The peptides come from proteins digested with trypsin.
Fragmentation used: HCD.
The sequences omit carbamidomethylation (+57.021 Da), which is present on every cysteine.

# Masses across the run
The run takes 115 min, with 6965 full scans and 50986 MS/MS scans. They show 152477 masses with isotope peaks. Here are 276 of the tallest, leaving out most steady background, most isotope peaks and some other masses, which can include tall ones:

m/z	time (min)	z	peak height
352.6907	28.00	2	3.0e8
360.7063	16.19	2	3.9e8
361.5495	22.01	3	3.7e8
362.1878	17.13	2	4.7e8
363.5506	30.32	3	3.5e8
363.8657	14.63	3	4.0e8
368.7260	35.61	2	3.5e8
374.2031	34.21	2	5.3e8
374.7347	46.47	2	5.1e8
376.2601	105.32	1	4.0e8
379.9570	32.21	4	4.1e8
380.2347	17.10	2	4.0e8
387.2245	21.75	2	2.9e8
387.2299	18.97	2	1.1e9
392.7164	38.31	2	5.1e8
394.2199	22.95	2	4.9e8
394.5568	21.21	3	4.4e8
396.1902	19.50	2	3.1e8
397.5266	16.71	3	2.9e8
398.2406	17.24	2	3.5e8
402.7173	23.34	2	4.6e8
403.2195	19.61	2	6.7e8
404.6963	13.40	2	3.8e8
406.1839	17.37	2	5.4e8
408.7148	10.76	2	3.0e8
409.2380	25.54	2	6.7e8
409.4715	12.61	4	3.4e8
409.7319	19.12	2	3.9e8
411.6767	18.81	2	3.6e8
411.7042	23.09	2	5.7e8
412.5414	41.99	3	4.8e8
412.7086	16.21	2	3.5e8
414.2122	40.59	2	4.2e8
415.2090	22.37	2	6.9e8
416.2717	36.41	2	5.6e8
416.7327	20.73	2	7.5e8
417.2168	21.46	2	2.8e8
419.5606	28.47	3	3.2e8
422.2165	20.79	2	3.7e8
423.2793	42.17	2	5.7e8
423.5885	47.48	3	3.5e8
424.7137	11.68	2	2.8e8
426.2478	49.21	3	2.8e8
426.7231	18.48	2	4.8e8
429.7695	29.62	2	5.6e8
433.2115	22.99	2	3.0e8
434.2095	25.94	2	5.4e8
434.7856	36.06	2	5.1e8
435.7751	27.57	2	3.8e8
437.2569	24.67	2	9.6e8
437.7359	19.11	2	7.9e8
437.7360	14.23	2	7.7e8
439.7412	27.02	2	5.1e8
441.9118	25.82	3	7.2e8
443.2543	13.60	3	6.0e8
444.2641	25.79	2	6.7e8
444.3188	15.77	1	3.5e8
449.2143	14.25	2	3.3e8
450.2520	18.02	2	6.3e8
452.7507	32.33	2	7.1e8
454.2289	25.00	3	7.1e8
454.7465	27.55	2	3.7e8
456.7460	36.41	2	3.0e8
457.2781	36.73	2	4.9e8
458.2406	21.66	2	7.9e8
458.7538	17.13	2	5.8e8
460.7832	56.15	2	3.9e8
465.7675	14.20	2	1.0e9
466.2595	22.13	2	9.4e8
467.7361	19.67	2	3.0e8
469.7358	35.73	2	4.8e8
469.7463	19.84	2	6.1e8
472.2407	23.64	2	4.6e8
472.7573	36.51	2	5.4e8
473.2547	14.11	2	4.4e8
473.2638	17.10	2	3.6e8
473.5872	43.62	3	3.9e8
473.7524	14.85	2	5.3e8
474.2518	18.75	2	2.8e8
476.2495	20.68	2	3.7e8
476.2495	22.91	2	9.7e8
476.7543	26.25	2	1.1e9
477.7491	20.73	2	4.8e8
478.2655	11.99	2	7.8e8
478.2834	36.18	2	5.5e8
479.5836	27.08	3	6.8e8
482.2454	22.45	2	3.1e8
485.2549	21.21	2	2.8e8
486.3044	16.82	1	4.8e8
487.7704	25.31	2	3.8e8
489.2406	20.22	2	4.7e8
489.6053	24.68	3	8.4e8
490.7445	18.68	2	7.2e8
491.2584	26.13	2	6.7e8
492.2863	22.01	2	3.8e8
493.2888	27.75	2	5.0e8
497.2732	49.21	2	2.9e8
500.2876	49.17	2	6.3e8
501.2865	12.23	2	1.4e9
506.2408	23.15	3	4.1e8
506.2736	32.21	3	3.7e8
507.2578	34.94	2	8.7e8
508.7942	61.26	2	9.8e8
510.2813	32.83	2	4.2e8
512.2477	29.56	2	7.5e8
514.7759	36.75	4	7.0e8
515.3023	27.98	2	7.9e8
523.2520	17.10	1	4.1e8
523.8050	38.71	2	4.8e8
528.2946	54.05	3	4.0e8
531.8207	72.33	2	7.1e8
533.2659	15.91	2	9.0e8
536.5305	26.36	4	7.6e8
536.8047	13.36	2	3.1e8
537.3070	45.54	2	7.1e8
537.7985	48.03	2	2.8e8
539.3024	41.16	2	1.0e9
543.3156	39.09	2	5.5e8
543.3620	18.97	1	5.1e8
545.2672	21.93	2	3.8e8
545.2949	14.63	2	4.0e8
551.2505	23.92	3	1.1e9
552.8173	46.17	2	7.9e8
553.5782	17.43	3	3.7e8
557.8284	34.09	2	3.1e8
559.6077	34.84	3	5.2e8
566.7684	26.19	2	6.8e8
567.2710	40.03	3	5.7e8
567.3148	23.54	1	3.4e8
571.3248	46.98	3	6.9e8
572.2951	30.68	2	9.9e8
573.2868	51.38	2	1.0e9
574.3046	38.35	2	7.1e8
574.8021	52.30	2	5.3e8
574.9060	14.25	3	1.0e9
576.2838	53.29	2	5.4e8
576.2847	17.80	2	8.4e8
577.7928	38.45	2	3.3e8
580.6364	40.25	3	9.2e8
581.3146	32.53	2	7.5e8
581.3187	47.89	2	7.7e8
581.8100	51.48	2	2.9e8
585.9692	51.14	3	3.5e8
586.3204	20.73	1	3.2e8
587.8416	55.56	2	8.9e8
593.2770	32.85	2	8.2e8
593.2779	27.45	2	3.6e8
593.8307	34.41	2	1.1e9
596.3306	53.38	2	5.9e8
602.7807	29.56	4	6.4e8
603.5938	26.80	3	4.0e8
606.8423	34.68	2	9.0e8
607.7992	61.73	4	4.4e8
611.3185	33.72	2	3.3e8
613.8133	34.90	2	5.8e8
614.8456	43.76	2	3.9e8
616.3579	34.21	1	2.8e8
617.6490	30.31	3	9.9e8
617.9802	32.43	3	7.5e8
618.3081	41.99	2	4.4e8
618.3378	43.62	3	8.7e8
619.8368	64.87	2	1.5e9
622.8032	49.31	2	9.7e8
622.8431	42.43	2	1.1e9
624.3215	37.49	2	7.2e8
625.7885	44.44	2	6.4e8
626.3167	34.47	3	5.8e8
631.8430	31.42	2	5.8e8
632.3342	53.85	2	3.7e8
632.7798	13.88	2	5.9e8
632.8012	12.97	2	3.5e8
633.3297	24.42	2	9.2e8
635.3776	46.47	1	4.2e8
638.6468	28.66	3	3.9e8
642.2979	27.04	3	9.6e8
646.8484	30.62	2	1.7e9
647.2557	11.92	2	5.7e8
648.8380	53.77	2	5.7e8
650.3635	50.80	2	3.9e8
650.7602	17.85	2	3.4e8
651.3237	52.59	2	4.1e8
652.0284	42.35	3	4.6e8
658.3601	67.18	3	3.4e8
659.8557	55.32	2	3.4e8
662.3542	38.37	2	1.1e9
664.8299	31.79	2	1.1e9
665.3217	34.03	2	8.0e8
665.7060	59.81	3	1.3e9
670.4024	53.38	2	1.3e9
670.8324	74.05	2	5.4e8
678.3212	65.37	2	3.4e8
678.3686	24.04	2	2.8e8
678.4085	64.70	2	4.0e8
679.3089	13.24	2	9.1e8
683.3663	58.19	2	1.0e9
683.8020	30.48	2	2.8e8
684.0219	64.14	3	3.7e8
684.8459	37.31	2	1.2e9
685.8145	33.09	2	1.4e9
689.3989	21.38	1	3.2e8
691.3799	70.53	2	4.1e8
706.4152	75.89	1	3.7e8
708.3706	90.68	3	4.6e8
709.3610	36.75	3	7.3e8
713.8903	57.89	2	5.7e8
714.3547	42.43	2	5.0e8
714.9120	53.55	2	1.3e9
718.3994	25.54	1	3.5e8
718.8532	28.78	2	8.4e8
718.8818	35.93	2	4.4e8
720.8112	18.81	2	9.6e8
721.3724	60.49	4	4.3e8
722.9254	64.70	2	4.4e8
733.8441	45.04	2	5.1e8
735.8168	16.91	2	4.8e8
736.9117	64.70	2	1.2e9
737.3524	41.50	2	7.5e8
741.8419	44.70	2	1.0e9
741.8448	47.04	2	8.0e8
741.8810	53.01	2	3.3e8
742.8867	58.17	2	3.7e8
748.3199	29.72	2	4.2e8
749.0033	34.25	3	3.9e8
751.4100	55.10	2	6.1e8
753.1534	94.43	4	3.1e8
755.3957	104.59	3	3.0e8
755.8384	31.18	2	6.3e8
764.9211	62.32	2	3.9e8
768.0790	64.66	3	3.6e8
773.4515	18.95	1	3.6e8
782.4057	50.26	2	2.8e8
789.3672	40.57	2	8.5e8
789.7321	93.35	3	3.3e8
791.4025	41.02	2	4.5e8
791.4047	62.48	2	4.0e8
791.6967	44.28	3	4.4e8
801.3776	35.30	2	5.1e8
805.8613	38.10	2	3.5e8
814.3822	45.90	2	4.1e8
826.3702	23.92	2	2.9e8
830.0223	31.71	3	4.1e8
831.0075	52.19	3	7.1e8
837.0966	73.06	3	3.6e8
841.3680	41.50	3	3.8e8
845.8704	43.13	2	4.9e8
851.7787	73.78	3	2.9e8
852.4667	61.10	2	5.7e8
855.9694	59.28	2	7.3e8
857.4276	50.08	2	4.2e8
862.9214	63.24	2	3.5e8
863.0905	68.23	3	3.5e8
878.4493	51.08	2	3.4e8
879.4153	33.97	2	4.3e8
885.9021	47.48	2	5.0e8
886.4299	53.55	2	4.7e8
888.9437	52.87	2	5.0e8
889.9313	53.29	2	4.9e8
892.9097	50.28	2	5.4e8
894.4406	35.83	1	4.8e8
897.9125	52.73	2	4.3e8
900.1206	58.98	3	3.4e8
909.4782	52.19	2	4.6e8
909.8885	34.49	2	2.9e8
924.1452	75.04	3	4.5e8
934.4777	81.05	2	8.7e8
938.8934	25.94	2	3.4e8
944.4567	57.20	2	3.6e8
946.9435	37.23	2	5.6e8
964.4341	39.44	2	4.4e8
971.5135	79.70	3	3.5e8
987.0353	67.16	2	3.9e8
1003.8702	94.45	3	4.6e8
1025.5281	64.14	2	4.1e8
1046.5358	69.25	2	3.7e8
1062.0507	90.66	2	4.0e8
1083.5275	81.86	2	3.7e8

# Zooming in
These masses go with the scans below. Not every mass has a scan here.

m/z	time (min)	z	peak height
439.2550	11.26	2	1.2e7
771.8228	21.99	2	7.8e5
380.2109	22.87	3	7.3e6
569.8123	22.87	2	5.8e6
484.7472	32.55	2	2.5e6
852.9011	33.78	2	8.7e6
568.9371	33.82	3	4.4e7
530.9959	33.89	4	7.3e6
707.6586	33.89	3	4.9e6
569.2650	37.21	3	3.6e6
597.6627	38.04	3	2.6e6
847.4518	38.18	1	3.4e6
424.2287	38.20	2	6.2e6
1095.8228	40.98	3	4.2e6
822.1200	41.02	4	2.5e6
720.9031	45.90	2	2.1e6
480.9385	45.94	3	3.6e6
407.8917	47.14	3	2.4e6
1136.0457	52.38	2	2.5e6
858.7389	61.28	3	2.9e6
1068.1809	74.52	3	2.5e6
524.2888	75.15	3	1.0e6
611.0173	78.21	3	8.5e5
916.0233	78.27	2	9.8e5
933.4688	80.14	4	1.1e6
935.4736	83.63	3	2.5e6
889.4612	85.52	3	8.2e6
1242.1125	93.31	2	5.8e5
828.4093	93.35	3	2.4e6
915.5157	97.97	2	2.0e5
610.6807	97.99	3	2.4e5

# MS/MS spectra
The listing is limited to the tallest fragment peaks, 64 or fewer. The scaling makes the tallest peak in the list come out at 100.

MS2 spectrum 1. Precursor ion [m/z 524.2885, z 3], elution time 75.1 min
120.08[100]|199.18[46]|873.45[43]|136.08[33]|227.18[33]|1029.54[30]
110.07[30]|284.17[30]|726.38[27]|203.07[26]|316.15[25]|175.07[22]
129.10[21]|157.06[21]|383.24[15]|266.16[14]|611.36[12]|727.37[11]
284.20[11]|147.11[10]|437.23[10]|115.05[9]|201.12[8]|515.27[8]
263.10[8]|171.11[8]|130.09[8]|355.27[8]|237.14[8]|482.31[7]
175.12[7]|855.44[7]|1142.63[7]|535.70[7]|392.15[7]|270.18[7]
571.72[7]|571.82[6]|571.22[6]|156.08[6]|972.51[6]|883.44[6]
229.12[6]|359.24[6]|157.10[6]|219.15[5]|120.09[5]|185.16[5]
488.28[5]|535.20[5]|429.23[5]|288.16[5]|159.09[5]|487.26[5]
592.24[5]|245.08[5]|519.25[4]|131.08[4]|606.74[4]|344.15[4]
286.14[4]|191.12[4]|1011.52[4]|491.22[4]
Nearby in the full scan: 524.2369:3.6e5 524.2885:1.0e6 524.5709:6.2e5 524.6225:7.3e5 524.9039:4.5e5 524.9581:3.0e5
Candidates: {"SDILLGVFDEVVHK": "high, 99%"}
Interpreted peaks: 110.07 [immonium H] | 120.08 [immonium F] | 129.10 [y1-18] | 130.09 [y1-17] | 147.11 [y1] | 157.10 [GV internal] | 171.11 [LG internal] | 175.07 [a2] | 199.18 [IL-28 internal] | 201.12 [DI-28 internal] | 203.07 [b2] | 227.18 [IL internal] | 229.12 [DI internal] | 237.14 [VH internal] | 245.08 [DE internal] | 263.10 [FD internal] | 266.16 [y2-18] | 270.18 [LGV internal] | 284.17 [y2] | 284.20 [LLG internal] | 288.16 [a3] | 316.15 [b3] | 344.15 [DEV internal] | 383.24 [y3] | 392.15 [FDE internal] | 429.23 [b4] | 437.23 [y7^2] | 482.31 [y4] | 491.22 [VFDE internal] | 515.27 [y9^2] | 571.82 [y10^2] | 611.36 [y5] | 726.38 [y6] | 855.44 [y7-18] | 873.45 [y7] | 972.51 [y8] | 1011.52 [y9-18] | 1029.54 [y9] | 1142.63 [y10]

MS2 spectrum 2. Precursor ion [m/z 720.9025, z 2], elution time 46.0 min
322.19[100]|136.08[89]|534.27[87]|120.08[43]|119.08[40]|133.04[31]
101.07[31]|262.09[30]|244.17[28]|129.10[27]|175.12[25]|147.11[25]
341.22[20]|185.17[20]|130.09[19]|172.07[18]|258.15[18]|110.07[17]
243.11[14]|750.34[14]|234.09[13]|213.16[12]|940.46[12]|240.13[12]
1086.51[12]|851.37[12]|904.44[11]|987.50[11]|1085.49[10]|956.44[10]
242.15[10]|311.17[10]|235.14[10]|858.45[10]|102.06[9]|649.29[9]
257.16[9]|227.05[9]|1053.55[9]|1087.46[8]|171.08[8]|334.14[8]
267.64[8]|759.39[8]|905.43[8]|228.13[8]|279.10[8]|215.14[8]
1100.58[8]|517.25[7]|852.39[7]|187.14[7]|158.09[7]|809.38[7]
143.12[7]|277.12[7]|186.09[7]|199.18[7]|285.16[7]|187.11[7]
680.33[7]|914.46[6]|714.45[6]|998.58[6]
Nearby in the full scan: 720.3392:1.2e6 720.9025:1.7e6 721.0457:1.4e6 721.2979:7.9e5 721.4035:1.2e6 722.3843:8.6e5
Candidates: {"AGNSLFHAAALLQK": "fairly high, 90%"}
Interpreted peaks: 101.07 [a2] | 110.07 [immonium H] | 120.08 [immonium F] | 129.10 [y1-18] | 130.09 [y1-17] | 147.11 [y1] | 243.11 [b3] | 257.16 [y2-18] | 258.15 [y2-17] | 714.45 [y7] | 852.39 [b9-17] | 940.46 [b10] | 998.58 [y9] | 1053.55 [b11]
Further peaks fit a co-eluting peptide: ANGIEFEVYGEGR [z=2] - 175.12 [y1] | 186.09 [b2] | 680.33 [y6] | 809.38 [y7] | 956.44 [y8] | 1085.49 [y9]

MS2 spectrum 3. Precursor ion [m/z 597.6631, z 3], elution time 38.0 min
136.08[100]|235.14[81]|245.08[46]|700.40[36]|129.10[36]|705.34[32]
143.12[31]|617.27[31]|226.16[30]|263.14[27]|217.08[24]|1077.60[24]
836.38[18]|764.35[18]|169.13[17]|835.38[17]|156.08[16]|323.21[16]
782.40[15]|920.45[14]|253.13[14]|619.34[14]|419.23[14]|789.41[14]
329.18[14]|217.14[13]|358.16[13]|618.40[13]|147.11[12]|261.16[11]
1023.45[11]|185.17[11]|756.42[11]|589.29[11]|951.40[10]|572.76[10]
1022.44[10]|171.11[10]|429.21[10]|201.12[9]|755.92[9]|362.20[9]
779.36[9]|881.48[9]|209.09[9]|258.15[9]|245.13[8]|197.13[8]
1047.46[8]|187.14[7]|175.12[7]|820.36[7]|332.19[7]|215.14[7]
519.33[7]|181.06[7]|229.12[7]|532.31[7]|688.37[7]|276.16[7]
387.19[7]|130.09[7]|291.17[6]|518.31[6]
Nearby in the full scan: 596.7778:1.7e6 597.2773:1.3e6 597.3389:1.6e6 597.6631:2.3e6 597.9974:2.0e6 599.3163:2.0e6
Candidates: {"YVEPPKPVVYSLSANK": "high, 99%"}
Interpreted peaks: 129.10 [y1-18] | 130.09 [y1-17] | 136.08 [immonium Y] | 147.11 [y1] | 235.14 [a2] | 245.13 [b2-18] | 258.15 [y5-17^2] | 261.16 [y2] | 263.14 [b2] | 323.21 [PPK internal] | 332.19 [y3] | 419.23 [y4] | 519.33 [PPKPV internal] | 532.31 [y5] | 618.40 [PPKPVV internal] | 619.34 [y6] | 700.40 [y13^2] | 755.92 [y14-18^2] | 756.42 [y14-17^2] | 782.40 [y7] | 881.48 [y8] | 1077.60 [y10]
Further peaks fit a co-eluting peptide: GIDADDLMASGK [z=2] - 171.11 [b2] | 291.17 [y3] | 362.20 [y4] | 836.38 [y8] | 1022.44 [y10]

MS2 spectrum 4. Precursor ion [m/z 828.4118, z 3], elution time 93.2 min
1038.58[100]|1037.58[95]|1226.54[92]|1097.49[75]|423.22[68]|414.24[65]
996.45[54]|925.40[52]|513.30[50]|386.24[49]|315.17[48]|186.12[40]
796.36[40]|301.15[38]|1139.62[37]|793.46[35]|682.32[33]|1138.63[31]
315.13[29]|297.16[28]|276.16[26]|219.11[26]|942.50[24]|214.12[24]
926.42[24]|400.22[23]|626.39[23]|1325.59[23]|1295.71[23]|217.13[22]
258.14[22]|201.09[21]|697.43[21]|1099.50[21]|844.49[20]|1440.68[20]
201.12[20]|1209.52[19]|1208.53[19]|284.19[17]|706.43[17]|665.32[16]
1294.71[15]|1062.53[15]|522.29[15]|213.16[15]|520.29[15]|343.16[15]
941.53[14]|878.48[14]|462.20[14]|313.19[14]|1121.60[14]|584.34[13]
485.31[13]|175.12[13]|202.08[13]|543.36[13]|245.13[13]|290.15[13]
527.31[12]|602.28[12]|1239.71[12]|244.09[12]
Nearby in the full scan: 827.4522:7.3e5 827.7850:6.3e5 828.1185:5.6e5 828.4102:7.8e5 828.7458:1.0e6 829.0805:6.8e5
Candidates: {"LSNVVIAFAENVETAENCVFEK": "high, 99%"}
Interpreted peaks: 186.12 [NV-28 internal] | 201.09 [AE internal] | 201.12 [b2] | 202.08 [SN internal] | 213.16 [VI internal] | 214.12 [NV internal] | 219.11 [AF internal] | 244.09 [EN internal] | 258.14 [y2-18] | 276.16 [y2] | 284.19 [VIA internal] | 290.15 [AFA internal] | 297.16 [b3-18] | 301.15 [SNV internal] | 313.19 [NVV internal] | 315.13 [AEN internal] | 315.17 [b3] | 343.16 [ENV internal] | 386.24 [a4] | 400.22 [SNVV internal] | 414.24 [b4] | 423.22 [y3] | 462.20 [FAEN internal] | 485.31 [a5] | 513.30 [b5] | 522.29 [y4] | 626.39 [b6] | 682.32 [y5] | 697.43 [b7] | 796.36 [y6] | 844.49 [b8] | 925.40 [y7] | 996.45 [y8] | 1097.49 [y9] | 1208.53 [y10-18] | 1209.52 [y10-17] | 1226.54 [y10] | 1325.59 [y11]
Further peaks fit a co-eluting peptide: VGASESALLNMLGVTPFSYGLVVR [z=3] - 175.12 [y1] | 543.36 [y5] | 602.28 [b7] | 706.43 [y6] | 793.46 [y7] | 1037.58 [y9] | 1138.63 [y10] | 1294.71 [y12]

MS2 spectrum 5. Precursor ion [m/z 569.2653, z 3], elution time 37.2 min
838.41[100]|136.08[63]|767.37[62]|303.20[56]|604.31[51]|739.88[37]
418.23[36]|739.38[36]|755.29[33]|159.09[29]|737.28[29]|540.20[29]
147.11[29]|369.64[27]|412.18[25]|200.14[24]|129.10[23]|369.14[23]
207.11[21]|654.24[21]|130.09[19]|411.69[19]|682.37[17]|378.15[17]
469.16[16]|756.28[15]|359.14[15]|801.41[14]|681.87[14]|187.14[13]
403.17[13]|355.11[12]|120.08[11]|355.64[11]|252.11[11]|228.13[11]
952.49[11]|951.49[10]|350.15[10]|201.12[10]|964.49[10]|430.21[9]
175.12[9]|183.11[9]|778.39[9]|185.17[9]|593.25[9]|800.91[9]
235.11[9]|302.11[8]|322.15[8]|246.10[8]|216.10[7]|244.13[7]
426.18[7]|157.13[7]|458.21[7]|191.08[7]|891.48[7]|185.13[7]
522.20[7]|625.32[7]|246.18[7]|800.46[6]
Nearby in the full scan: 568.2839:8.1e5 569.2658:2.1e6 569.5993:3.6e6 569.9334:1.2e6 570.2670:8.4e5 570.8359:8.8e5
Candidates: {"GCHNANTLAYWN[Deamidated]GVK": "high, 99%"}
Interpreted peaks: 129.10 [y1-18] | 130.09 [y1-17] | 136.08 [immonium Y] | 147.11 [y1] | 157.13 [LA-28 internal] | 159.09 [immonium W] | 185.13 [LA internal] | 207.11 [AY-28 internal] | 216.10 [NT internal] | 235.11 [AY internal] | 246.18 [y2] | 252.11 [HN internal] | 302.11 [WN[Deamidated] internal] | 303.20 [y3] | 322.15 [YW-28 internal] | 350.15 [YW internal] | 359.14 [WN[Deamidated]G internal] | 369.14 [b7-18^2] | 369.64 [b7-17^2] | 378.15 [b7^2] | 418.23 [y4] | 426.18 [b8-17^2] | 458.21 [WN[Deamidated]GV internal] | 469.16 [b4] | 522.20 [YWN[Deamidated]G internal] | 540.20 [b5] | 604.31 [y5] | 654.24 [b6] | 737.28 [b7-18] | 755.29 [b7] | 767.37 [y6] | 838.41 [y7] | 951.49 [y8] | 952.49 [y8 iso1]

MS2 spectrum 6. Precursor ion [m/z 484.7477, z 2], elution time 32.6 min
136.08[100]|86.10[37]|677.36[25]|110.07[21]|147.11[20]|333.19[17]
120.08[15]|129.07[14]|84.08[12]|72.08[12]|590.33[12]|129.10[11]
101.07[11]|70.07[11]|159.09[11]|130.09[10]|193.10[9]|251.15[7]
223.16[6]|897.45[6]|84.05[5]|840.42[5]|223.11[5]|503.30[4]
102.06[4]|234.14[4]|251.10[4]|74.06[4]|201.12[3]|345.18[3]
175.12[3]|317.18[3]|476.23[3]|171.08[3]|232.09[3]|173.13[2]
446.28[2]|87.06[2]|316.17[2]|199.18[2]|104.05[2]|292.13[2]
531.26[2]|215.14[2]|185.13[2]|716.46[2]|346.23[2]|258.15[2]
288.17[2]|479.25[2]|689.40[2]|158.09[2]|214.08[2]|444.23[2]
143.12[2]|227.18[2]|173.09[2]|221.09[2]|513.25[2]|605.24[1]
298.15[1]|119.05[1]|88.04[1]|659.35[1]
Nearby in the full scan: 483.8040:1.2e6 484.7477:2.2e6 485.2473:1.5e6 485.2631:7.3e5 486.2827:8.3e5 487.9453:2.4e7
Candidates: {"AGYSSGLWK": "high, 99%"}
Interpreted peaks: 84.08 [immonium K-17] | 86.10 [immonium L/I] | 101.07 [a2] | 129.07 [b2] | 129.10 [y1-18] | 130.09 [y1-17] | 136.08 [immonium Y] | 147.11 [y1] | 159.09 [immonium W] | 193.10 [GY-28 internal] | 214.08 [SSG-18 internal] | 221.09 [GY internal] | 223.11 [YS-28 internal] | 232.09 [SSG internal] | 251.10 [YS internal] | 258.15 [SGL internal] | 292.13 [b3] | 316.17 [y2-17] | 333.19 [y2] | 345.18 [SSGL internal] | 444.23 [SGLW internal] | 446.28 [y3] | 503.30 [y4] | 590.33 [y5] | 659.35 [y6-18] | 677.36 [y6] | 840.42 [y7] | 897.45 [y8]

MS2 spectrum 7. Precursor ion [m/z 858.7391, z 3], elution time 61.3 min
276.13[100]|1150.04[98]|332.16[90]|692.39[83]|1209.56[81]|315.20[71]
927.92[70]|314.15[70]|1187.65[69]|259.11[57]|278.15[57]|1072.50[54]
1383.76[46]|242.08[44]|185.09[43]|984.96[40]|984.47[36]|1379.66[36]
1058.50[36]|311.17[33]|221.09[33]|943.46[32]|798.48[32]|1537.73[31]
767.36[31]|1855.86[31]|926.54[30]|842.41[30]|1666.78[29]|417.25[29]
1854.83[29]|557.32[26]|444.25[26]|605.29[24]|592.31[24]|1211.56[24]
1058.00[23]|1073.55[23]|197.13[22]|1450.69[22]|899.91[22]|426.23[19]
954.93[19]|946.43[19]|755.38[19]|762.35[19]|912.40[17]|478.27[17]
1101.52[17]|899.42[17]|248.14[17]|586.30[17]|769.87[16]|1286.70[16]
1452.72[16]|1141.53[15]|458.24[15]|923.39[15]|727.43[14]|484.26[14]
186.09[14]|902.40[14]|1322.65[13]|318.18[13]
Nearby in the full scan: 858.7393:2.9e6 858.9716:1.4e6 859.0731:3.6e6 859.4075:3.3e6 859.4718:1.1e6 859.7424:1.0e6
Candidates: {"FQPSFLGMESAGIHETSYNSIMK": "high, 99%"}
Interpreted peaks: 185.09 [PS internal] | 248.14 [a2] | 259.11 [b2-17] | 276.13 [b2] | 278.15 [y2] | 314.15 [PSF-18 internal] | 318.18 [FLG internal] | 332.16 [PSF internal] | 478.27 [y4] | 592.31 [y5] | 605.29 [y10^2] | 755.38 [y6] | 842.41 [y7] | 899.42 [y16^2] | 899.91 [y16^2 iso1] | 927.92 [y17^2] | 943.46 [y8] | 984.47 [y18^2] | 1058.00 [y19^2] | 1058.50 [y19^2 iso1] | 1072.50 [y9] | 1101.52 [y20^2] | 1141.53 [y21-17^2] | 1150.04 [y21^2] | 1209.56 [y10] | 1322.65 [y11] | 1379.66 [y12] | 1450.69 [y13] | 1537.73 [y14] | 1666.78 [y15] | 1854.83 [y17]

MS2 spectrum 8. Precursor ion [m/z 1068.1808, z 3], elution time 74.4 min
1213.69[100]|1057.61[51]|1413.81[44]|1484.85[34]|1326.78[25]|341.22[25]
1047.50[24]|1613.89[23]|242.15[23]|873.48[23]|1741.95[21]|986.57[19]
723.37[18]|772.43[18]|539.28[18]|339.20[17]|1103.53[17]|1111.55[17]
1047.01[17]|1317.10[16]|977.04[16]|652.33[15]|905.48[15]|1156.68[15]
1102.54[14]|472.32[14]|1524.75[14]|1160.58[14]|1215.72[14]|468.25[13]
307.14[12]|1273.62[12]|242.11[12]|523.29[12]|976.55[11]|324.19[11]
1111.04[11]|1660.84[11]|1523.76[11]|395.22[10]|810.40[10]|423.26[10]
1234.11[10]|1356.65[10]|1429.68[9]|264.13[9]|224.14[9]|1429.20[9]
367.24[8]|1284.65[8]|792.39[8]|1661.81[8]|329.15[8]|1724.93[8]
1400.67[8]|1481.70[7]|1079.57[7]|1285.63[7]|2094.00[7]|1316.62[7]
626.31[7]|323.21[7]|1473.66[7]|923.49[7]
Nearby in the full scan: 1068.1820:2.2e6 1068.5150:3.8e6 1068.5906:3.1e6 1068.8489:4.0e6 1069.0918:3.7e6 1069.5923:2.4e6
Candidates: {"STASGSGSTFVQGFLDSQWRPNLTLEECK": "fairly high, 90%"}
Interpreted peaks: 242.11 [b3-18] | 307.14 [y2] | 329.15 [b4-18] | 723.37 [y11^2] | 1047.01 [y17^2] | 1102.54 [y18-17^2] | 1103.53 [y9] | 1111.04 [y18^2] | 1111.55 [y18^2 iso1] | 1160.58 [y19^2] | 1234.11 [y20^2] | 1284.65 [y21^2] | 1356.65 [y23^2] | 1660.84 [y13]

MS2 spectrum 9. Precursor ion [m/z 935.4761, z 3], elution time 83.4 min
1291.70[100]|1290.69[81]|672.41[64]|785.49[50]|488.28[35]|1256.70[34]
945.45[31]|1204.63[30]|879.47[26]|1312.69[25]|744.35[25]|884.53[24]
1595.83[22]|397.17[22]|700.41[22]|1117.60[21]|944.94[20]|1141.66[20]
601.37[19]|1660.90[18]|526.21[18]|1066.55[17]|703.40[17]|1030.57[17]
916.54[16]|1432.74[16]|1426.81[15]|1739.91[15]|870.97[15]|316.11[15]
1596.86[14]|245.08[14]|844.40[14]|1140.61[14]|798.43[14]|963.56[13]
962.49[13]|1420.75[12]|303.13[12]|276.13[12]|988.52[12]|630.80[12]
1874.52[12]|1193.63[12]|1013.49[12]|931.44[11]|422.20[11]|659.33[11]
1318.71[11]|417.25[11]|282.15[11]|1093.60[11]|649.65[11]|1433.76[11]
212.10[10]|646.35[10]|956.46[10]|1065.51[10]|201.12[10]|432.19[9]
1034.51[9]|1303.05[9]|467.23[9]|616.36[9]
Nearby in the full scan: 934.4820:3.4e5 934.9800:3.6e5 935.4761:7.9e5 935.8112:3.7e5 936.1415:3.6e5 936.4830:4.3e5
Candidates: {"[Gln->pyro-Glu]-QVADEFGVHVHGIDLSSNMLAIALER": "high, 99%"}
Interpreted peaks: 282.15 [b3] | 316.11 [ADE internal] | 397.17 [b4] | 417.25 [y3] | 488.28 [y4] | 526.21 [b5] | 601.37 [y5] | 672.41 [y6] | 744.35 [b14^2] | 785.49 [y7] | 844.40 [b16^2] | 916.54 [y8] | 944.94 [b18^2] | 945.45 [b18^2 iso1] | 988.52 [y18^2] | 1030.57 [y9] | 1065.51 [b10] | 1066.55 [y20^2] | 1117.60 [y10] | 1204.63 [y11] | 1432.74 [y13] | 1739.91 [y16]
Further peaks fit a co-eluting peptide: ASGSFQPTEFLSNLLEK [z=2] - 303.13 [b4] | 703.40 [y6] | 1193.63 [y10] | 1290.69 [y11]

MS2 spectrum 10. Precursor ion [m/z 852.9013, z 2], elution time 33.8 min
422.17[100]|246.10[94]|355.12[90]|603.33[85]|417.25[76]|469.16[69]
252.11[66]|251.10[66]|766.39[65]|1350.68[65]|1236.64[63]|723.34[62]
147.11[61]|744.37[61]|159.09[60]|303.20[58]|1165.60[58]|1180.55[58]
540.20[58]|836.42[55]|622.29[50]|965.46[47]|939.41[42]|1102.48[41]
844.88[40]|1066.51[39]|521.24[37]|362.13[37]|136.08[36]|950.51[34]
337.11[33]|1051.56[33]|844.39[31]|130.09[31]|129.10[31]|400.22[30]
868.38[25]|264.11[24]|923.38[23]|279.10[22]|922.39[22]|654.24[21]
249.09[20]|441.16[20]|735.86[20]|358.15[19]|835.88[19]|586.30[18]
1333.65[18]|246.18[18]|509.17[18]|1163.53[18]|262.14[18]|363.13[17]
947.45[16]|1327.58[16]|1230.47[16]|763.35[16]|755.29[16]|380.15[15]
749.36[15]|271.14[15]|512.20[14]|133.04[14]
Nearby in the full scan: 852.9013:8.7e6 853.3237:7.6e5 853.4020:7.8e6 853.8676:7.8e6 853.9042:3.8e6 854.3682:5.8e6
Against scan 5, the neutral mass is about 0.99 Da lighter. Shared peaks include scan 5's b4, b5, b6, b7, y1, y2 and y3. Shifted by that mass: scan 5's y4 to 417.25, y5 to 603.33, y6 to 766.39, y8 to 950.51.
Candidates: {"GCHNANTLAYWNGVK": "high, 99%"}
Interpreted peaks: 129.10 [y1-18] | 130.09 [y1-17] | 133.04 [immonium C(cam)] | 136.08 [immonium Y] | 147.11 [y1] | 159.09 [immonium W] | 246.18 [y2] | 252.11 [HN internal] | 271.14 [NGV internal] | 303.20 [y3] | 337.11 [b3-18] | 355.12 [b3] | 358.15 [WNG internal] | 400.22 [y4-17] | 417.25 [y4] | 441.16 [a4] | 469.16 [b4] | 512.20 [a5] | 540.20 [b5] | 586.30 [y5-17] | 603.33 [y5] | 654.24 [b6] | 735.86 [y13-17^2] | 744.37 [y13^2] | 749.36 [y6-17] | 755.29 [b7] | 766.39 [y6] | 844.39 [parent-17^2] | 868.38 [b8] | 922.39 [b9-17] | 939.41 [b9] | 950.51 [y8] | 1051.56 [y9] | 1102.48 [b10] | 1165.60 [y10] | 1236.64 [y11] | 1333.65 [y12-17] | 1350.68 [y12]
Further peaks fit a co-eluting peptide: DYTM[Oxidation]NTELTTVCDK [z=2] - 262.14 [y2] | 279.10 [b2] | 380.15 [b3] | 422.17 [y3] | 521.24 [y4] | 622.29 [y5] | 723.34 [y6] | 836.42 [y7] | 965.46 [y8] | 1066.51 [y9] | 1180.55 [y10] | 1327.58 [y11]

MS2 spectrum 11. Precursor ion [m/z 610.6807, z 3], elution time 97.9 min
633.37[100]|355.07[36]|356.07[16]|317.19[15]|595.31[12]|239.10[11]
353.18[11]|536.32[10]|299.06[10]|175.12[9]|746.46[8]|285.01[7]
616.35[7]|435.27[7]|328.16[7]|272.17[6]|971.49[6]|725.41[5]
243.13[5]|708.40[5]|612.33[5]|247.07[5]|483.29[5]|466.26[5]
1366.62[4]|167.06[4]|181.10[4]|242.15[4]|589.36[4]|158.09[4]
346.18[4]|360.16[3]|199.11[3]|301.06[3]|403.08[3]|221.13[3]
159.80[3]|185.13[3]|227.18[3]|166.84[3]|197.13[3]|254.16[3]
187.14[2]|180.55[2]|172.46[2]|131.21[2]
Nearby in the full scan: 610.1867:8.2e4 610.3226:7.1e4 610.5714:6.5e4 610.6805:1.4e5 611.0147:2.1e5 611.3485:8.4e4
Candidates: {"QLQLELMDLIPTFIR": "high, 99%"}
Interpreted peaks: 158.09 [y1-17] | 175.12 [y1] | 181.10 [PT-18 internal] | 199.11 [PT internal] | 227.18 [LI internal] | 242.15 [b2] | 243.13 [LE internal] | 247.07 [MD internal] | 317.19 [y5^2] | 328.16 [PTF-18 internal] | 346.18 [PTF internal] | 353.18 [b3-17] | 360.16 [LMD internal] | 435.27 [y3] | 466.26 [b4-17] | 483.29 [b4] | 536.32 [y4] | 595.31 [b5-17] | 612.33 [b5] | 616.35 [y5-17] | 633.37 [y5] | 708.40 [b6-17] | 725.41 [b6] | 746.46 [y6] | 971.49 [b8]

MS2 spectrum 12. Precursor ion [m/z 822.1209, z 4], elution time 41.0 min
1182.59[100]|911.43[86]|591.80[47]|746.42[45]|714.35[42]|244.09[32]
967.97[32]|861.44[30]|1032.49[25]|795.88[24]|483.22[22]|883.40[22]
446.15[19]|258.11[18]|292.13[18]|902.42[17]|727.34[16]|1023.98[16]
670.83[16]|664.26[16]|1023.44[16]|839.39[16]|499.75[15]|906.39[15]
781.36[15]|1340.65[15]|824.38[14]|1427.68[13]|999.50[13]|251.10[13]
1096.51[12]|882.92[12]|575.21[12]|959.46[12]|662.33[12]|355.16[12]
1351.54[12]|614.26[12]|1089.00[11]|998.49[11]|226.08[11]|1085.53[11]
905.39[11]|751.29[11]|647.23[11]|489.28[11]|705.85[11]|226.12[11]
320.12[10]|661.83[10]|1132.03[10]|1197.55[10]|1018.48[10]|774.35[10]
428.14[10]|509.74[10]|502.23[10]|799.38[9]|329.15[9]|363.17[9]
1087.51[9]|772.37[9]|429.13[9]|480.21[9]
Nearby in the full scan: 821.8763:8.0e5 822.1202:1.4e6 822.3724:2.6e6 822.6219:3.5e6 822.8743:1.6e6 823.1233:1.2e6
Candidates: {"NEDSFASSGQAQELGSSYSGTPSHDGTVNSLR": "high, 99%"}
Interpreted peaks: 226.08 [b2-18] | 244.09 [b2] | 251.10 [SY internal] | 258.11 [QE internal] | 329.15 [AQE internal] | 428.14 [b4-18] | 429.13 [b4-17] | 446.15 [b4] | 489.28 [y4] | 499.75 [y9^2] | 575.21 [b5-18] | 591.80 [y11^2] | 647.23 [b6-17] | 661.83 [y13-18^2] | 662.33 [y13-17^2] | 664.26 [b6] | 670.83 [y13^2] | 714.35 [y14^2] | 746.42 [y7] | 751.29 [b7] | 795.88 [y15^2] | 839.39 [y16^2] | 861.44 [y8] | 882.92 [y17^2] | 902.42 [y18-18^2] | 911.43 [y18^2] | 959.46 [y19-17^2] | 967.97 [y19^2] | 998.49 [y9] | 999.50 [y9 iso1] | 1023.98 [y20-17^2] | 1032.49 [y20^2] | 1085.53 [y10] | 1087.51 [y21-18^2] | 1096.51 [y21^2] | 1132.03 [y22^2] | 1182.59 [y11] | 1340.65 [y13] | 1351.54 [b13] | 1427.68 [y14]

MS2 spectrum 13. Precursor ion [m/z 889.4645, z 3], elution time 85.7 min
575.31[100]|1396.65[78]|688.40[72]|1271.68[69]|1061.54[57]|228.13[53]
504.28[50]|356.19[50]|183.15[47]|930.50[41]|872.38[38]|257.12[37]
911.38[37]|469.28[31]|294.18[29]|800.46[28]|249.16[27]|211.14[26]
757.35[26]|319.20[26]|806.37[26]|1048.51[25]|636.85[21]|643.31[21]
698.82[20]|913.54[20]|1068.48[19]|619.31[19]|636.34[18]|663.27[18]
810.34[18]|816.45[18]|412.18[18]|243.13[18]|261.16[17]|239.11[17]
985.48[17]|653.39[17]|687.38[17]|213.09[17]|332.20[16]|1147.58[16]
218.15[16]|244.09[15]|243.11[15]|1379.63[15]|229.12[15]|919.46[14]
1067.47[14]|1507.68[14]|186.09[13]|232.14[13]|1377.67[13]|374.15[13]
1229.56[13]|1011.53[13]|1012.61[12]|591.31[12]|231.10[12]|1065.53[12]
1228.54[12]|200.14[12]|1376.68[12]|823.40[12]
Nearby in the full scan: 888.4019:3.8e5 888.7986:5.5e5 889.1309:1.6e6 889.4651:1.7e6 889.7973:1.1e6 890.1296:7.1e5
Candidates: {"VQQLIAFLVQQPADQIDNSFDFK selected as M+2": "high, 98%"}
Interpreted peaks: 200.14 [a2] | 228.13 [b2] | 294.18 [y2] | 332.20 [IAF internal] | 356.19 [b3] | 412.18 [QPAD internal] | 469.28 [b4] | 643.31 [y5] | 653.39 [b6] | 698.82 [y12^2] | 757.35 [y6] | 800.46 [b7] | 872.38 [y7] | 913.54 [b8] | 985.48 [y8] | 1012.61 [b9] | 1228.54 [y10] | 1379.63 [y12-17] | 1396.65 [y12] | 1507.68 [y13-17]
Further peaks fit a co-eluting peptide: YLDNLGFLEVETPIMNQIAGGATAK [z=3] - 218.15 [y2] | 319.20 [y3] | 504.28 [y6] | 575.31 [y7] | 619.31 [b5] | 688.40 [y8] | 823.40 [b7] | 930.50 [y10] | 1061.54 [y11] | 1065.53 [b9] | 1271.68 [y13]

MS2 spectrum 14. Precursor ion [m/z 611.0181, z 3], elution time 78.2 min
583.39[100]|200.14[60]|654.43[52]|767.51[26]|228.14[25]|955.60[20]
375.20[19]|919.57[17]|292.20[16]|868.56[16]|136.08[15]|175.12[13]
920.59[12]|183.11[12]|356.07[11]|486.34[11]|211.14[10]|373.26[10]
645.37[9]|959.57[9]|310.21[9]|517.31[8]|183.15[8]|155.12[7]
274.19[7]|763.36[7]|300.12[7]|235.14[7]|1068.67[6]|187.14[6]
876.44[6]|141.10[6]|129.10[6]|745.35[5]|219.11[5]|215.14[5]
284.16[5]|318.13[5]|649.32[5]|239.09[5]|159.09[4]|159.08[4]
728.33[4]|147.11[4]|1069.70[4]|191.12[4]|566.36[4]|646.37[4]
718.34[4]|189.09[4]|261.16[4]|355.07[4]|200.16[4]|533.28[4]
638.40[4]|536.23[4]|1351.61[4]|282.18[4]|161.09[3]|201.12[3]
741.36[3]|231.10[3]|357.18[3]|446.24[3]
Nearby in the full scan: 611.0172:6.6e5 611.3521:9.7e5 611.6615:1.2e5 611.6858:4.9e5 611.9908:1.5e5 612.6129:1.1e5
Candidates: {"NLFASTELSTLAPLVVR": "high, 99%"}
Interpreted peaks: 159.08 [AS internal] | 161.09 [ST-28 internal] | 175.12 [y1] | 183.11 [LS-18 internal] | 183.15 [PL-28 internal] | 187.14 [TL-28 internal] | 189.09 [ST internal] | 191.12 [FA-28 internal] | 200.14 [a2] | 201.12 [LS internal] | 211.14 [PL internal] | 215.14 [TL internal] | 219.11 [FA internal] | 228.14 [b2] | 231.10 [TE internal] | 261.16 [LF internal] | 274.19 [y2] | 282.18 [LAP internal] | 292.20 [y5^2] | 300.12 [STE-18 internal] | 310.21 [PLV internal] | 318.13 [STE internal] | 373.26 [y3] | 375.20 [b3] | 446.24 [b4] | 486.34 [y4] | 533.28 [b5] | 566.36 [y5-17] | 583.39 [y5] | 654.43 [y6] | 745.35 [b7-18] | 763.36 [b7] | 767.51 [y7] | 868.56 [y8] | 876.44 [b8] | 955.60 [y9] | 1068.67 [y10]

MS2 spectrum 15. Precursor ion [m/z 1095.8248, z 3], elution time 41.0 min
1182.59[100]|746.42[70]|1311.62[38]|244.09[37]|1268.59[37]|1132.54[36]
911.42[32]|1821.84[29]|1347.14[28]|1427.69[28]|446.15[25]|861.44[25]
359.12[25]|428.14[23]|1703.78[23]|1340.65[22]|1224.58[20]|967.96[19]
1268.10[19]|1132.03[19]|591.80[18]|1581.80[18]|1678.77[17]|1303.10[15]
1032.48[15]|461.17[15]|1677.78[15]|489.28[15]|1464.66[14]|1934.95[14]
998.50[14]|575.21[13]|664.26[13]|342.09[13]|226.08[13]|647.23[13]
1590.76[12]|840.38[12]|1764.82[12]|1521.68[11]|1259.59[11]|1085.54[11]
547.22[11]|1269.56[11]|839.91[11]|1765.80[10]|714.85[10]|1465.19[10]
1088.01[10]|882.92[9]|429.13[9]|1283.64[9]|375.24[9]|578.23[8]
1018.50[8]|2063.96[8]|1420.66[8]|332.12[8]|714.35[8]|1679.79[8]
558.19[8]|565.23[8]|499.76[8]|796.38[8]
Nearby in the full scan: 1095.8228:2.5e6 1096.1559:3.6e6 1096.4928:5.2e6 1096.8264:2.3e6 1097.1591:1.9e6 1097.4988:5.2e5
The same neutral mass as scan 12, in a different charge state and at about the same time. The peaks in common include that scan's y13, y14, y14^2, y17^2, y18^2, y19^2, y20^2 and y22^2.
Candidates: {"NEDSFASSGQAQELGSSYSGTPSHDGTVNSLR": "high, 99%"}
Interpreted peaks: 226.08 [b2-18] | 244.09 [b2] | 342.09 [b3-17] | 359.12 [b3] | 375.24 [y3] | 428.14 [b4-18] | 429.13 [b4-17] | 446.15 [b4] | 489.28 [y4] | 499.76 [y9^2] | 575.21 [b5-18] | 591.80 [y11^2] | 647.23 [b6-17] | 664.26 [b6] | 714.35 [y14^2] | 714.85 [y14^2 iso1] | 746.42 [y7] | 861.44 [y8] | 882.92 [y17^2] | 911.42 [y18^2] | 967.96 [y19^2] | 998.50 [y9] | 1032.48 [y20^2] | 1085.54 [y10] | 1088.01 [y21-17^2] | 1132.03 [y22^2] | 1132.54 [y22^2 iso1] | 1182.59 [y11] | 1224.58 [y24^2] | 1259.59 [y25-17^2] | 1268.10 [y25^2] | 1283.64 [y12] | 1303.10 [y26-17^2] | 1311.62 [y26^2] | 1340.65 [y13] | 1347.14 [y27^2] | 1420.66 [y28^2] | 1427.69 [y14] | 1521.68 [y30^2] | 1590.76 [y15] | 1677.78 [y16] | 1764.82 [y17] | 1821.84 [y18] | 1934.95 [y19] | 2063.96 [y20]

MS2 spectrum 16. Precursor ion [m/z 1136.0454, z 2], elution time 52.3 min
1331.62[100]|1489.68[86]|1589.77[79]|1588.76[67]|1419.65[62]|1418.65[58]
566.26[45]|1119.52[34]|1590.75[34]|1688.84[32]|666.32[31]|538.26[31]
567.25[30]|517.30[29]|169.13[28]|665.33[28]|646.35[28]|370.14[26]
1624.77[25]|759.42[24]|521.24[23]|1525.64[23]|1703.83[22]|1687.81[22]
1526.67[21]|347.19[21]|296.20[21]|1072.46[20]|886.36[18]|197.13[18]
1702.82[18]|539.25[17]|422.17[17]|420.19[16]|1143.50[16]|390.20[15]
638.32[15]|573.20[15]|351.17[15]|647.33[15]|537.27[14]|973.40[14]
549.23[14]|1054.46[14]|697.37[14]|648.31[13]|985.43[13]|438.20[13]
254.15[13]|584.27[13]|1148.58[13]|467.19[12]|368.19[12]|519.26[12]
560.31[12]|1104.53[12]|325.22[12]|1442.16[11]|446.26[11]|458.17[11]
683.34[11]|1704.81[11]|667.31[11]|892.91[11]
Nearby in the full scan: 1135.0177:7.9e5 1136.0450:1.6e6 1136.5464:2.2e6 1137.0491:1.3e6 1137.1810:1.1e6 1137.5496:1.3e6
Candidates: {"ESNGPVVVASPDGGMDIEAVAEK": "high, 99%"}
Interpreted peaks: 169.13 [PV-28 internal] | 197.13 [PV internal] | 254.15 [GPV internal] | 296.20 [PVV internal] | 347.19 [y3] | 368.19 [NGPV internal] | 370.14 [b4-18] | 446.26 [y4] | 458.17 [PDGGM internal] | 467.19 [b5-18] | 517.30 [y5] | 566.26 [b6-18] | 567.25 [b6-17] | 573.20 [PDGGMD internal] | 584.27 [b6] | 646.35 [y6] | 665.33 [b7-18] | 666.32 [y13^2] | 683.34 [b7] | 759.42 [y7] | 1119.52 [y11] | 1331.62 [y13] | 1418.65 [y14] | 1419.65 [y14 iso1] | 1489.68 [y15] | 1588.76 [y16] | 1589.77 [y16 iso1] | 1687.81 [y17]

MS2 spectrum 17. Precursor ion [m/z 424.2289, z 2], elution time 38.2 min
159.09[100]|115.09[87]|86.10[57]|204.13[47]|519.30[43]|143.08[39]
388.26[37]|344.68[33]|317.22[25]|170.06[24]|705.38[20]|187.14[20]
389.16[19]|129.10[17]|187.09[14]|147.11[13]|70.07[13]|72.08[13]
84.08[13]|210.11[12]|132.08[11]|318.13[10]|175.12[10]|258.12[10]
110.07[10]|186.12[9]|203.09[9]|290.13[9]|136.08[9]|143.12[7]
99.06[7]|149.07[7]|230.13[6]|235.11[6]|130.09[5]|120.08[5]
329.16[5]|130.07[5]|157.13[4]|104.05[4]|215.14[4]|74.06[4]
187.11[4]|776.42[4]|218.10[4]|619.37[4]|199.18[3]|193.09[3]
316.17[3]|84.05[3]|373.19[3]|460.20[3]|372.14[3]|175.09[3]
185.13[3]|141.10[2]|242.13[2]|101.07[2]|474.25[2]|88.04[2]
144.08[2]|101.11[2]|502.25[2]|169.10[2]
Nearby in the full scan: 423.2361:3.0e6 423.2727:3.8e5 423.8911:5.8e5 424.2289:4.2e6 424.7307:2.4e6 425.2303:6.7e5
Candidates: {"AAWMALGK": "high, 99%"}
Interpreted peaks: 84.08 [immonium K-17] | 86.10 [immonium L/I] | 101.11 [immonium K] | 104.05 [immonium M] | 115.09 [a2] | 129.10 [y1-18] | 130.09 [y1-17] | 143.08 [b2] | 144.08 [b2 iso1] | 147.11 [y1] | 157.13 [AL-28 internal] | 159.09 [immonium W] | 175.09 [MA-28 internal] | 185.13 [AL internal] | 186.12 [y2-18] | 187.11 [y2-17] | 203.09 [MA internal] | 204.13 [y2] | 230.13 [AW-28 internal] | 258.12 [AW internal] | 290.13 [WM-28 internal] | 316.17 [MAL internal] | 317.22 [y3] | 318.13 [WM internal] | 329.16 [b3] | 344.68 [y6-17^2] | 373.19 [MALG internal] | 388.26 [y4] | 389.16 [AWM internal] | 460.20 [b4] | 502.25 [WMAL internal] | 519.30 [y5] | 705.38 [y6] | 776.42 [y7]

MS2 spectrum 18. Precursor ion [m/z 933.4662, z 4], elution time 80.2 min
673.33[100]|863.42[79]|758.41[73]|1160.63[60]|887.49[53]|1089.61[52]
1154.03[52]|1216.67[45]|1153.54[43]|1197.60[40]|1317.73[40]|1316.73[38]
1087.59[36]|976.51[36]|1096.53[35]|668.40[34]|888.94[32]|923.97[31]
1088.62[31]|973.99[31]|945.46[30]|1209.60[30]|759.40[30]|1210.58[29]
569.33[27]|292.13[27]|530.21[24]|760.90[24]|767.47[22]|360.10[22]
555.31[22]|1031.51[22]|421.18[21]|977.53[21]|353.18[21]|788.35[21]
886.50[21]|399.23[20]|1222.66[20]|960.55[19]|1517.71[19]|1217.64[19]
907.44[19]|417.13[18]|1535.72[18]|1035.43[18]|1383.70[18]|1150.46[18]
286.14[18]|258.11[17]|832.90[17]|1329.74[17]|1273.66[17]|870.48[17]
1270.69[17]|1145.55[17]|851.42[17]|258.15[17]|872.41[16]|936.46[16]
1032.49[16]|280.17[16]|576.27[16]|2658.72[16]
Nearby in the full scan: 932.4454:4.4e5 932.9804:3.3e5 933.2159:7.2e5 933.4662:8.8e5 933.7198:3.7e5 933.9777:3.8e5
Candidates: {"VALDLGVVADEDLIDEDGLLQEEDFEKPTGDQLK selected as M+2": "fairly high, 90%"}
Interpreted peaks: 286.14 [DLG internal] | 360.10 [DED internal] | 399.23 [b4] | 417.13 [DEDG internal] | 569.33 [b6] | 668.40 [b7] | 758.41 [y7] | 767.47 [b8] | 886.50 [y8] | 888.94 [y15^2] | 973.99 [y17^2] | 1031.51 [y18^2] | 1153.54 [y20^2] | 1197.60 [b12] | 1517.71 [y13-18] | 1535.72 [y13]

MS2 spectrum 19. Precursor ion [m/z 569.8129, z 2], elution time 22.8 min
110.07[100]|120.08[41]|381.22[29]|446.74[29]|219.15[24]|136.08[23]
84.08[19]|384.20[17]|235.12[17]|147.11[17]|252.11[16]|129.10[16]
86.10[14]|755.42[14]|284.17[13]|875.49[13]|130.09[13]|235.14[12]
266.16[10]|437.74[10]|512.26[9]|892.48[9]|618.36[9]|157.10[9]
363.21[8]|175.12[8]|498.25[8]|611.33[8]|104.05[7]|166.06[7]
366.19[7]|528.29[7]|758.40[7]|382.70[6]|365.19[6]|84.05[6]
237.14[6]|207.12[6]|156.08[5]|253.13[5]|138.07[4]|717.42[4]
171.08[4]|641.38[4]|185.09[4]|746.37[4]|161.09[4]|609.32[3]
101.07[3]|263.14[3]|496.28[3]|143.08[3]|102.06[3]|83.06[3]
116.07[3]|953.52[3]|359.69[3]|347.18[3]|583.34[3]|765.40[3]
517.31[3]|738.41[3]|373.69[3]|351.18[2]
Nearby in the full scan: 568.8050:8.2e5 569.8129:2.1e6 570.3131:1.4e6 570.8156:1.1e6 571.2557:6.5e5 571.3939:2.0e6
Candidates: {"FVHNIFPHK": "high, 99%"}
Interpreted peaks: 84.08 [immonium K-17] | 86.10 [immonium L/I] | 110.07 [immonium H] | 120.08 [immonium F] | 129.10 [y1-18] | 130.09 [y1-17] | 147.11 [y1] | 207.12 [PH-28 internal] | 219.15 [a2] | 235.12 [PH internal] | 237.14 [VH internal] | 252.11 [HN internal] | 266.16 [y2-18] | 284.17 [y2] | 351.18 [VHN internal] | 363.21 [y3-18] | 365.19 [HNI internal] | 366.19 [b3-18] | 381.22 [y3] | 384.20 [b3] | 446.74 [y7^2] | 496.28 [y8^2] | 498.25 [b4] | 512.26 [HNIF internal] | 528.29 [y4] | 583.34 [a5] | 611.33 [b5] | 641.38 [y5] | 755.42 [y6] | 758.40 [b6] | 892.48 [y7]

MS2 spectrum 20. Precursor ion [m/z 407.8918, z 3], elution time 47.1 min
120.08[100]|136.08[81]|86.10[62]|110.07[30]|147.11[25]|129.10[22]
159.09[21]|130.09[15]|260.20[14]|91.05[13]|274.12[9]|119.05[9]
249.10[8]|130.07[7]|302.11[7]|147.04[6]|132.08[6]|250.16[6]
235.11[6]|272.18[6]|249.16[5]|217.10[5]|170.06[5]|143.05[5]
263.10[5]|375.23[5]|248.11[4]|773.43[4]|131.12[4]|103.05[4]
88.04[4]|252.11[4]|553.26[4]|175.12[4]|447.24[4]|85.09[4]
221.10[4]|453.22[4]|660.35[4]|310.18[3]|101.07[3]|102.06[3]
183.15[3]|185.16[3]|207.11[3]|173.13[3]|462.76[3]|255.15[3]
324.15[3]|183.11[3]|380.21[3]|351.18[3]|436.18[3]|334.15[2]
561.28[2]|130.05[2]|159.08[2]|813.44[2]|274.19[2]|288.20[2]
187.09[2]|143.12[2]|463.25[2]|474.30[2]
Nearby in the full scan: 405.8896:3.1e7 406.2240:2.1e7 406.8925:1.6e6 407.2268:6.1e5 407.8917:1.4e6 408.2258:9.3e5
Candidates: {"PLDGIDHVSIR": "very low, 30%", "anything else": "medium, 70%"}
Interpreted peaks: 86.10 [immonium L/I] | 88.04 [immonium D] | 110.07 [immonium H] | 175.12 [y1] | 183.15 [a2] | 288.20 [y2] | 375.23 [y3] | 474.30 [y4]

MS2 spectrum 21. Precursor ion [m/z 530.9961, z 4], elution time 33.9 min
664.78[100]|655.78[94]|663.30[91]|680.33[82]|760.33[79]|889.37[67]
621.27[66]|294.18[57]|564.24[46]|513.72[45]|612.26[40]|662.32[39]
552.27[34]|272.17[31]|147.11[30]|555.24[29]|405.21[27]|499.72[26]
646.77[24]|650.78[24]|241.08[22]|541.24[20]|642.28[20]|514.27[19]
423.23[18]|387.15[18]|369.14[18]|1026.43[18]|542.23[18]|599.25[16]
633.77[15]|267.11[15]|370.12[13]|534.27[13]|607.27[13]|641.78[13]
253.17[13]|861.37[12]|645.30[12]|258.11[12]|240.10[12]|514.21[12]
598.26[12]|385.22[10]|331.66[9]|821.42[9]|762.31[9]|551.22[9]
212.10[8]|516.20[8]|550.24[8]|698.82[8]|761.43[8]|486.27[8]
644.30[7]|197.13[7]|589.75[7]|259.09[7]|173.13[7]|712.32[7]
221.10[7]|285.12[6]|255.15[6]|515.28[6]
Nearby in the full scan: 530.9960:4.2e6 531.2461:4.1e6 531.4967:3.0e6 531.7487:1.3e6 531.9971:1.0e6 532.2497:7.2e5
Candidates: {"LRDEMDEHTNSIQEEFK": "high, 99%"}
Interpreted peaks: 147.11 [y1] | 240.10 [QE-18 internal] | 241.08 [EE-18 internal] | 253.17 [b2-17] | 258.11 [QE internal] | 259.09 [EE internal] | 267.11 [EH internal] | 294.18 [y2] | 331.66 [y5-18^2] | 369.14 [QEE-18 internal] | 385.22 [b3] | 387.15 [QEE internal] | 405.21 [y3-18] | 423.23 [y3] | 486.27 [a4] | 513.72 [b8^2] | 514.27 [b4] | 552.27 [y4] | 555.24 [b9-18^2] | 564.24 [b9^2] | 612.26 [b10-18^2] | 621.27 [b10^2] | 645.30 [b5] | 655.78 [b11-18^2] | 662.32 [y5-18] | 663.30 [y5-17] | 664.78 [b11^2] | 680.33 [y5] | 712.32 [b12-18^2] | 760.33 [b6] | 861.37 [a7] | 889.37 [b7] | 1026.43 [b8]

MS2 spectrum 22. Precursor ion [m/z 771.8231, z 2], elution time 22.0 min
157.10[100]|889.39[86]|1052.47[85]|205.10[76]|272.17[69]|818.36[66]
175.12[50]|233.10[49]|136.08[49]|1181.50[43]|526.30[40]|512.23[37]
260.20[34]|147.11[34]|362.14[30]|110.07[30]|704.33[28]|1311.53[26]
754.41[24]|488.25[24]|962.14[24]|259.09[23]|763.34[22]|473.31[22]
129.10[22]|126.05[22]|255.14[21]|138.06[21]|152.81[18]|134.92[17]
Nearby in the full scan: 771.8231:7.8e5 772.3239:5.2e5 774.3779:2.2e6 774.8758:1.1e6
Candidates: {"TMEEYANSESEPR": "high, 99%"}
Interpreted peaks: 136.08 [immonium Y] | 175.12 [y1] | 205.10 [a2] | 233.10 [b2] | 255.14 [y2-17] | 259.09 [EE internal] | 272.17 [y2] | 362.14 [b3] | 488.25 [y4] | 704.33 [y6] | 818.36 [y7] | 889.39 [y8] | 1052.47 [y9] | 1181.50 [y10]

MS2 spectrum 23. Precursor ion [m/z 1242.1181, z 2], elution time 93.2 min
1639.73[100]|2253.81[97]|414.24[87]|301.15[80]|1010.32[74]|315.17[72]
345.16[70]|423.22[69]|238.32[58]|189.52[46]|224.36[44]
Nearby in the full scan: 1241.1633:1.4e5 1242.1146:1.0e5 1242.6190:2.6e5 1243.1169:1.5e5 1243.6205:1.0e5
The same neutral mass as scan 4, at another charge and at about the same time. Shared peaks include that scan's b3, b4 and y3.
Candidates: {"LSNVVIAFAENVETAENCVFEK": "low, 60%", "anything else": "low, 40%"}
Interpreted peaks: 301.15 [SNV internal] | 315.17 [b3] | 414.24 [b4] | 423.22 [y3] | 1639.73 [y14]

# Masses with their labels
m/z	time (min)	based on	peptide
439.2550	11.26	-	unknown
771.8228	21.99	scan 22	TMEEYANSESEPR
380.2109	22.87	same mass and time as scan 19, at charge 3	FVHNIFPHK
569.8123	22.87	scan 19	FVHNIFPHK
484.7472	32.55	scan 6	AGYSSGLWK
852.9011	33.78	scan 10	GCHNANTLAYWNGVK
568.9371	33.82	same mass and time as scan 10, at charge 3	GCHNANTLAYWNGVK
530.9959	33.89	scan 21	LRDEMDEHTNSIQEEFK
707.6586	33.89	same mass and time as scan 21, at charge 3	LRDEMDEHTNSIQEEFK
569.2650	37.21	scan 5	GCHNANTLAYWN[Deamidated]GVK
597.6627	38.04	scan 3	YVEPPKPVVYSLSANK
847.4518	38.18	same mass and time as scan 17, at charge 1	AAWMALGK
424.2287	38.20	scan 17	AAWMALGK
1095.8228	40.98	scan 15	NEDSFASSGQAQELGSSYSGTPSHDGTVNSLR
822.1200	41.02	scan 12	NEDSFASSGQAQELGSSYSGTPSHDGTVNSLR
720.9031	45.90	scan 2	AGNSLFHAAALLQK
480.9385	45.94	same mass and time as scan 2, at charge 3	AGNSLFHAAALLQK
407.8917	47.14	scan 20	PLDGIDHVSIR (only a guess)
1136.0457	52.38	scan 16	ESNGPVVVASPDGGMDIEAVAEK
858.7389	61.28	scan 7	FQPSFLGMESAGIHETSYNSIMK
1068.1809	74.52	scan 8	STASGSGSTFVQGFLDSQWRPNLTLEECK
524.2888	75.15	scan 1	SDILLGVFDEVVHK
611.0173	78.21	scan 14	NLFASTELSTLAPLVVR
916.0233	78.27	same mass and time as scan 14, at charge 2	NLFASTELSTLAPLVVR
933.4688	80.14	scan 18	VALDLGVVADEDLIDEDGLLQEEDFEKPTGDQLK selected as M+2
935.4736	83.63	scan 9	[Gln->pyro-Glu]-QVADEFGVHVHGIDLSSNMLAIALER
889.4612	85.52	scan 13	VQQLIAFLVQQPADQIDNSFDFK selected as M+2
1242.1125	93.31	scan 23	LSNVVIAFAENVETAENCVFEK (uncertain)
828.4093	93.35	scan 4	LSNVVIAFAENVETAENCVFEK
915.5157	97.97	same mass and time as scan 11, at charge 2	QLQLELMDLIPTFIR
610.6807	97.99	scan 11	QLQLELMDLIPTFIR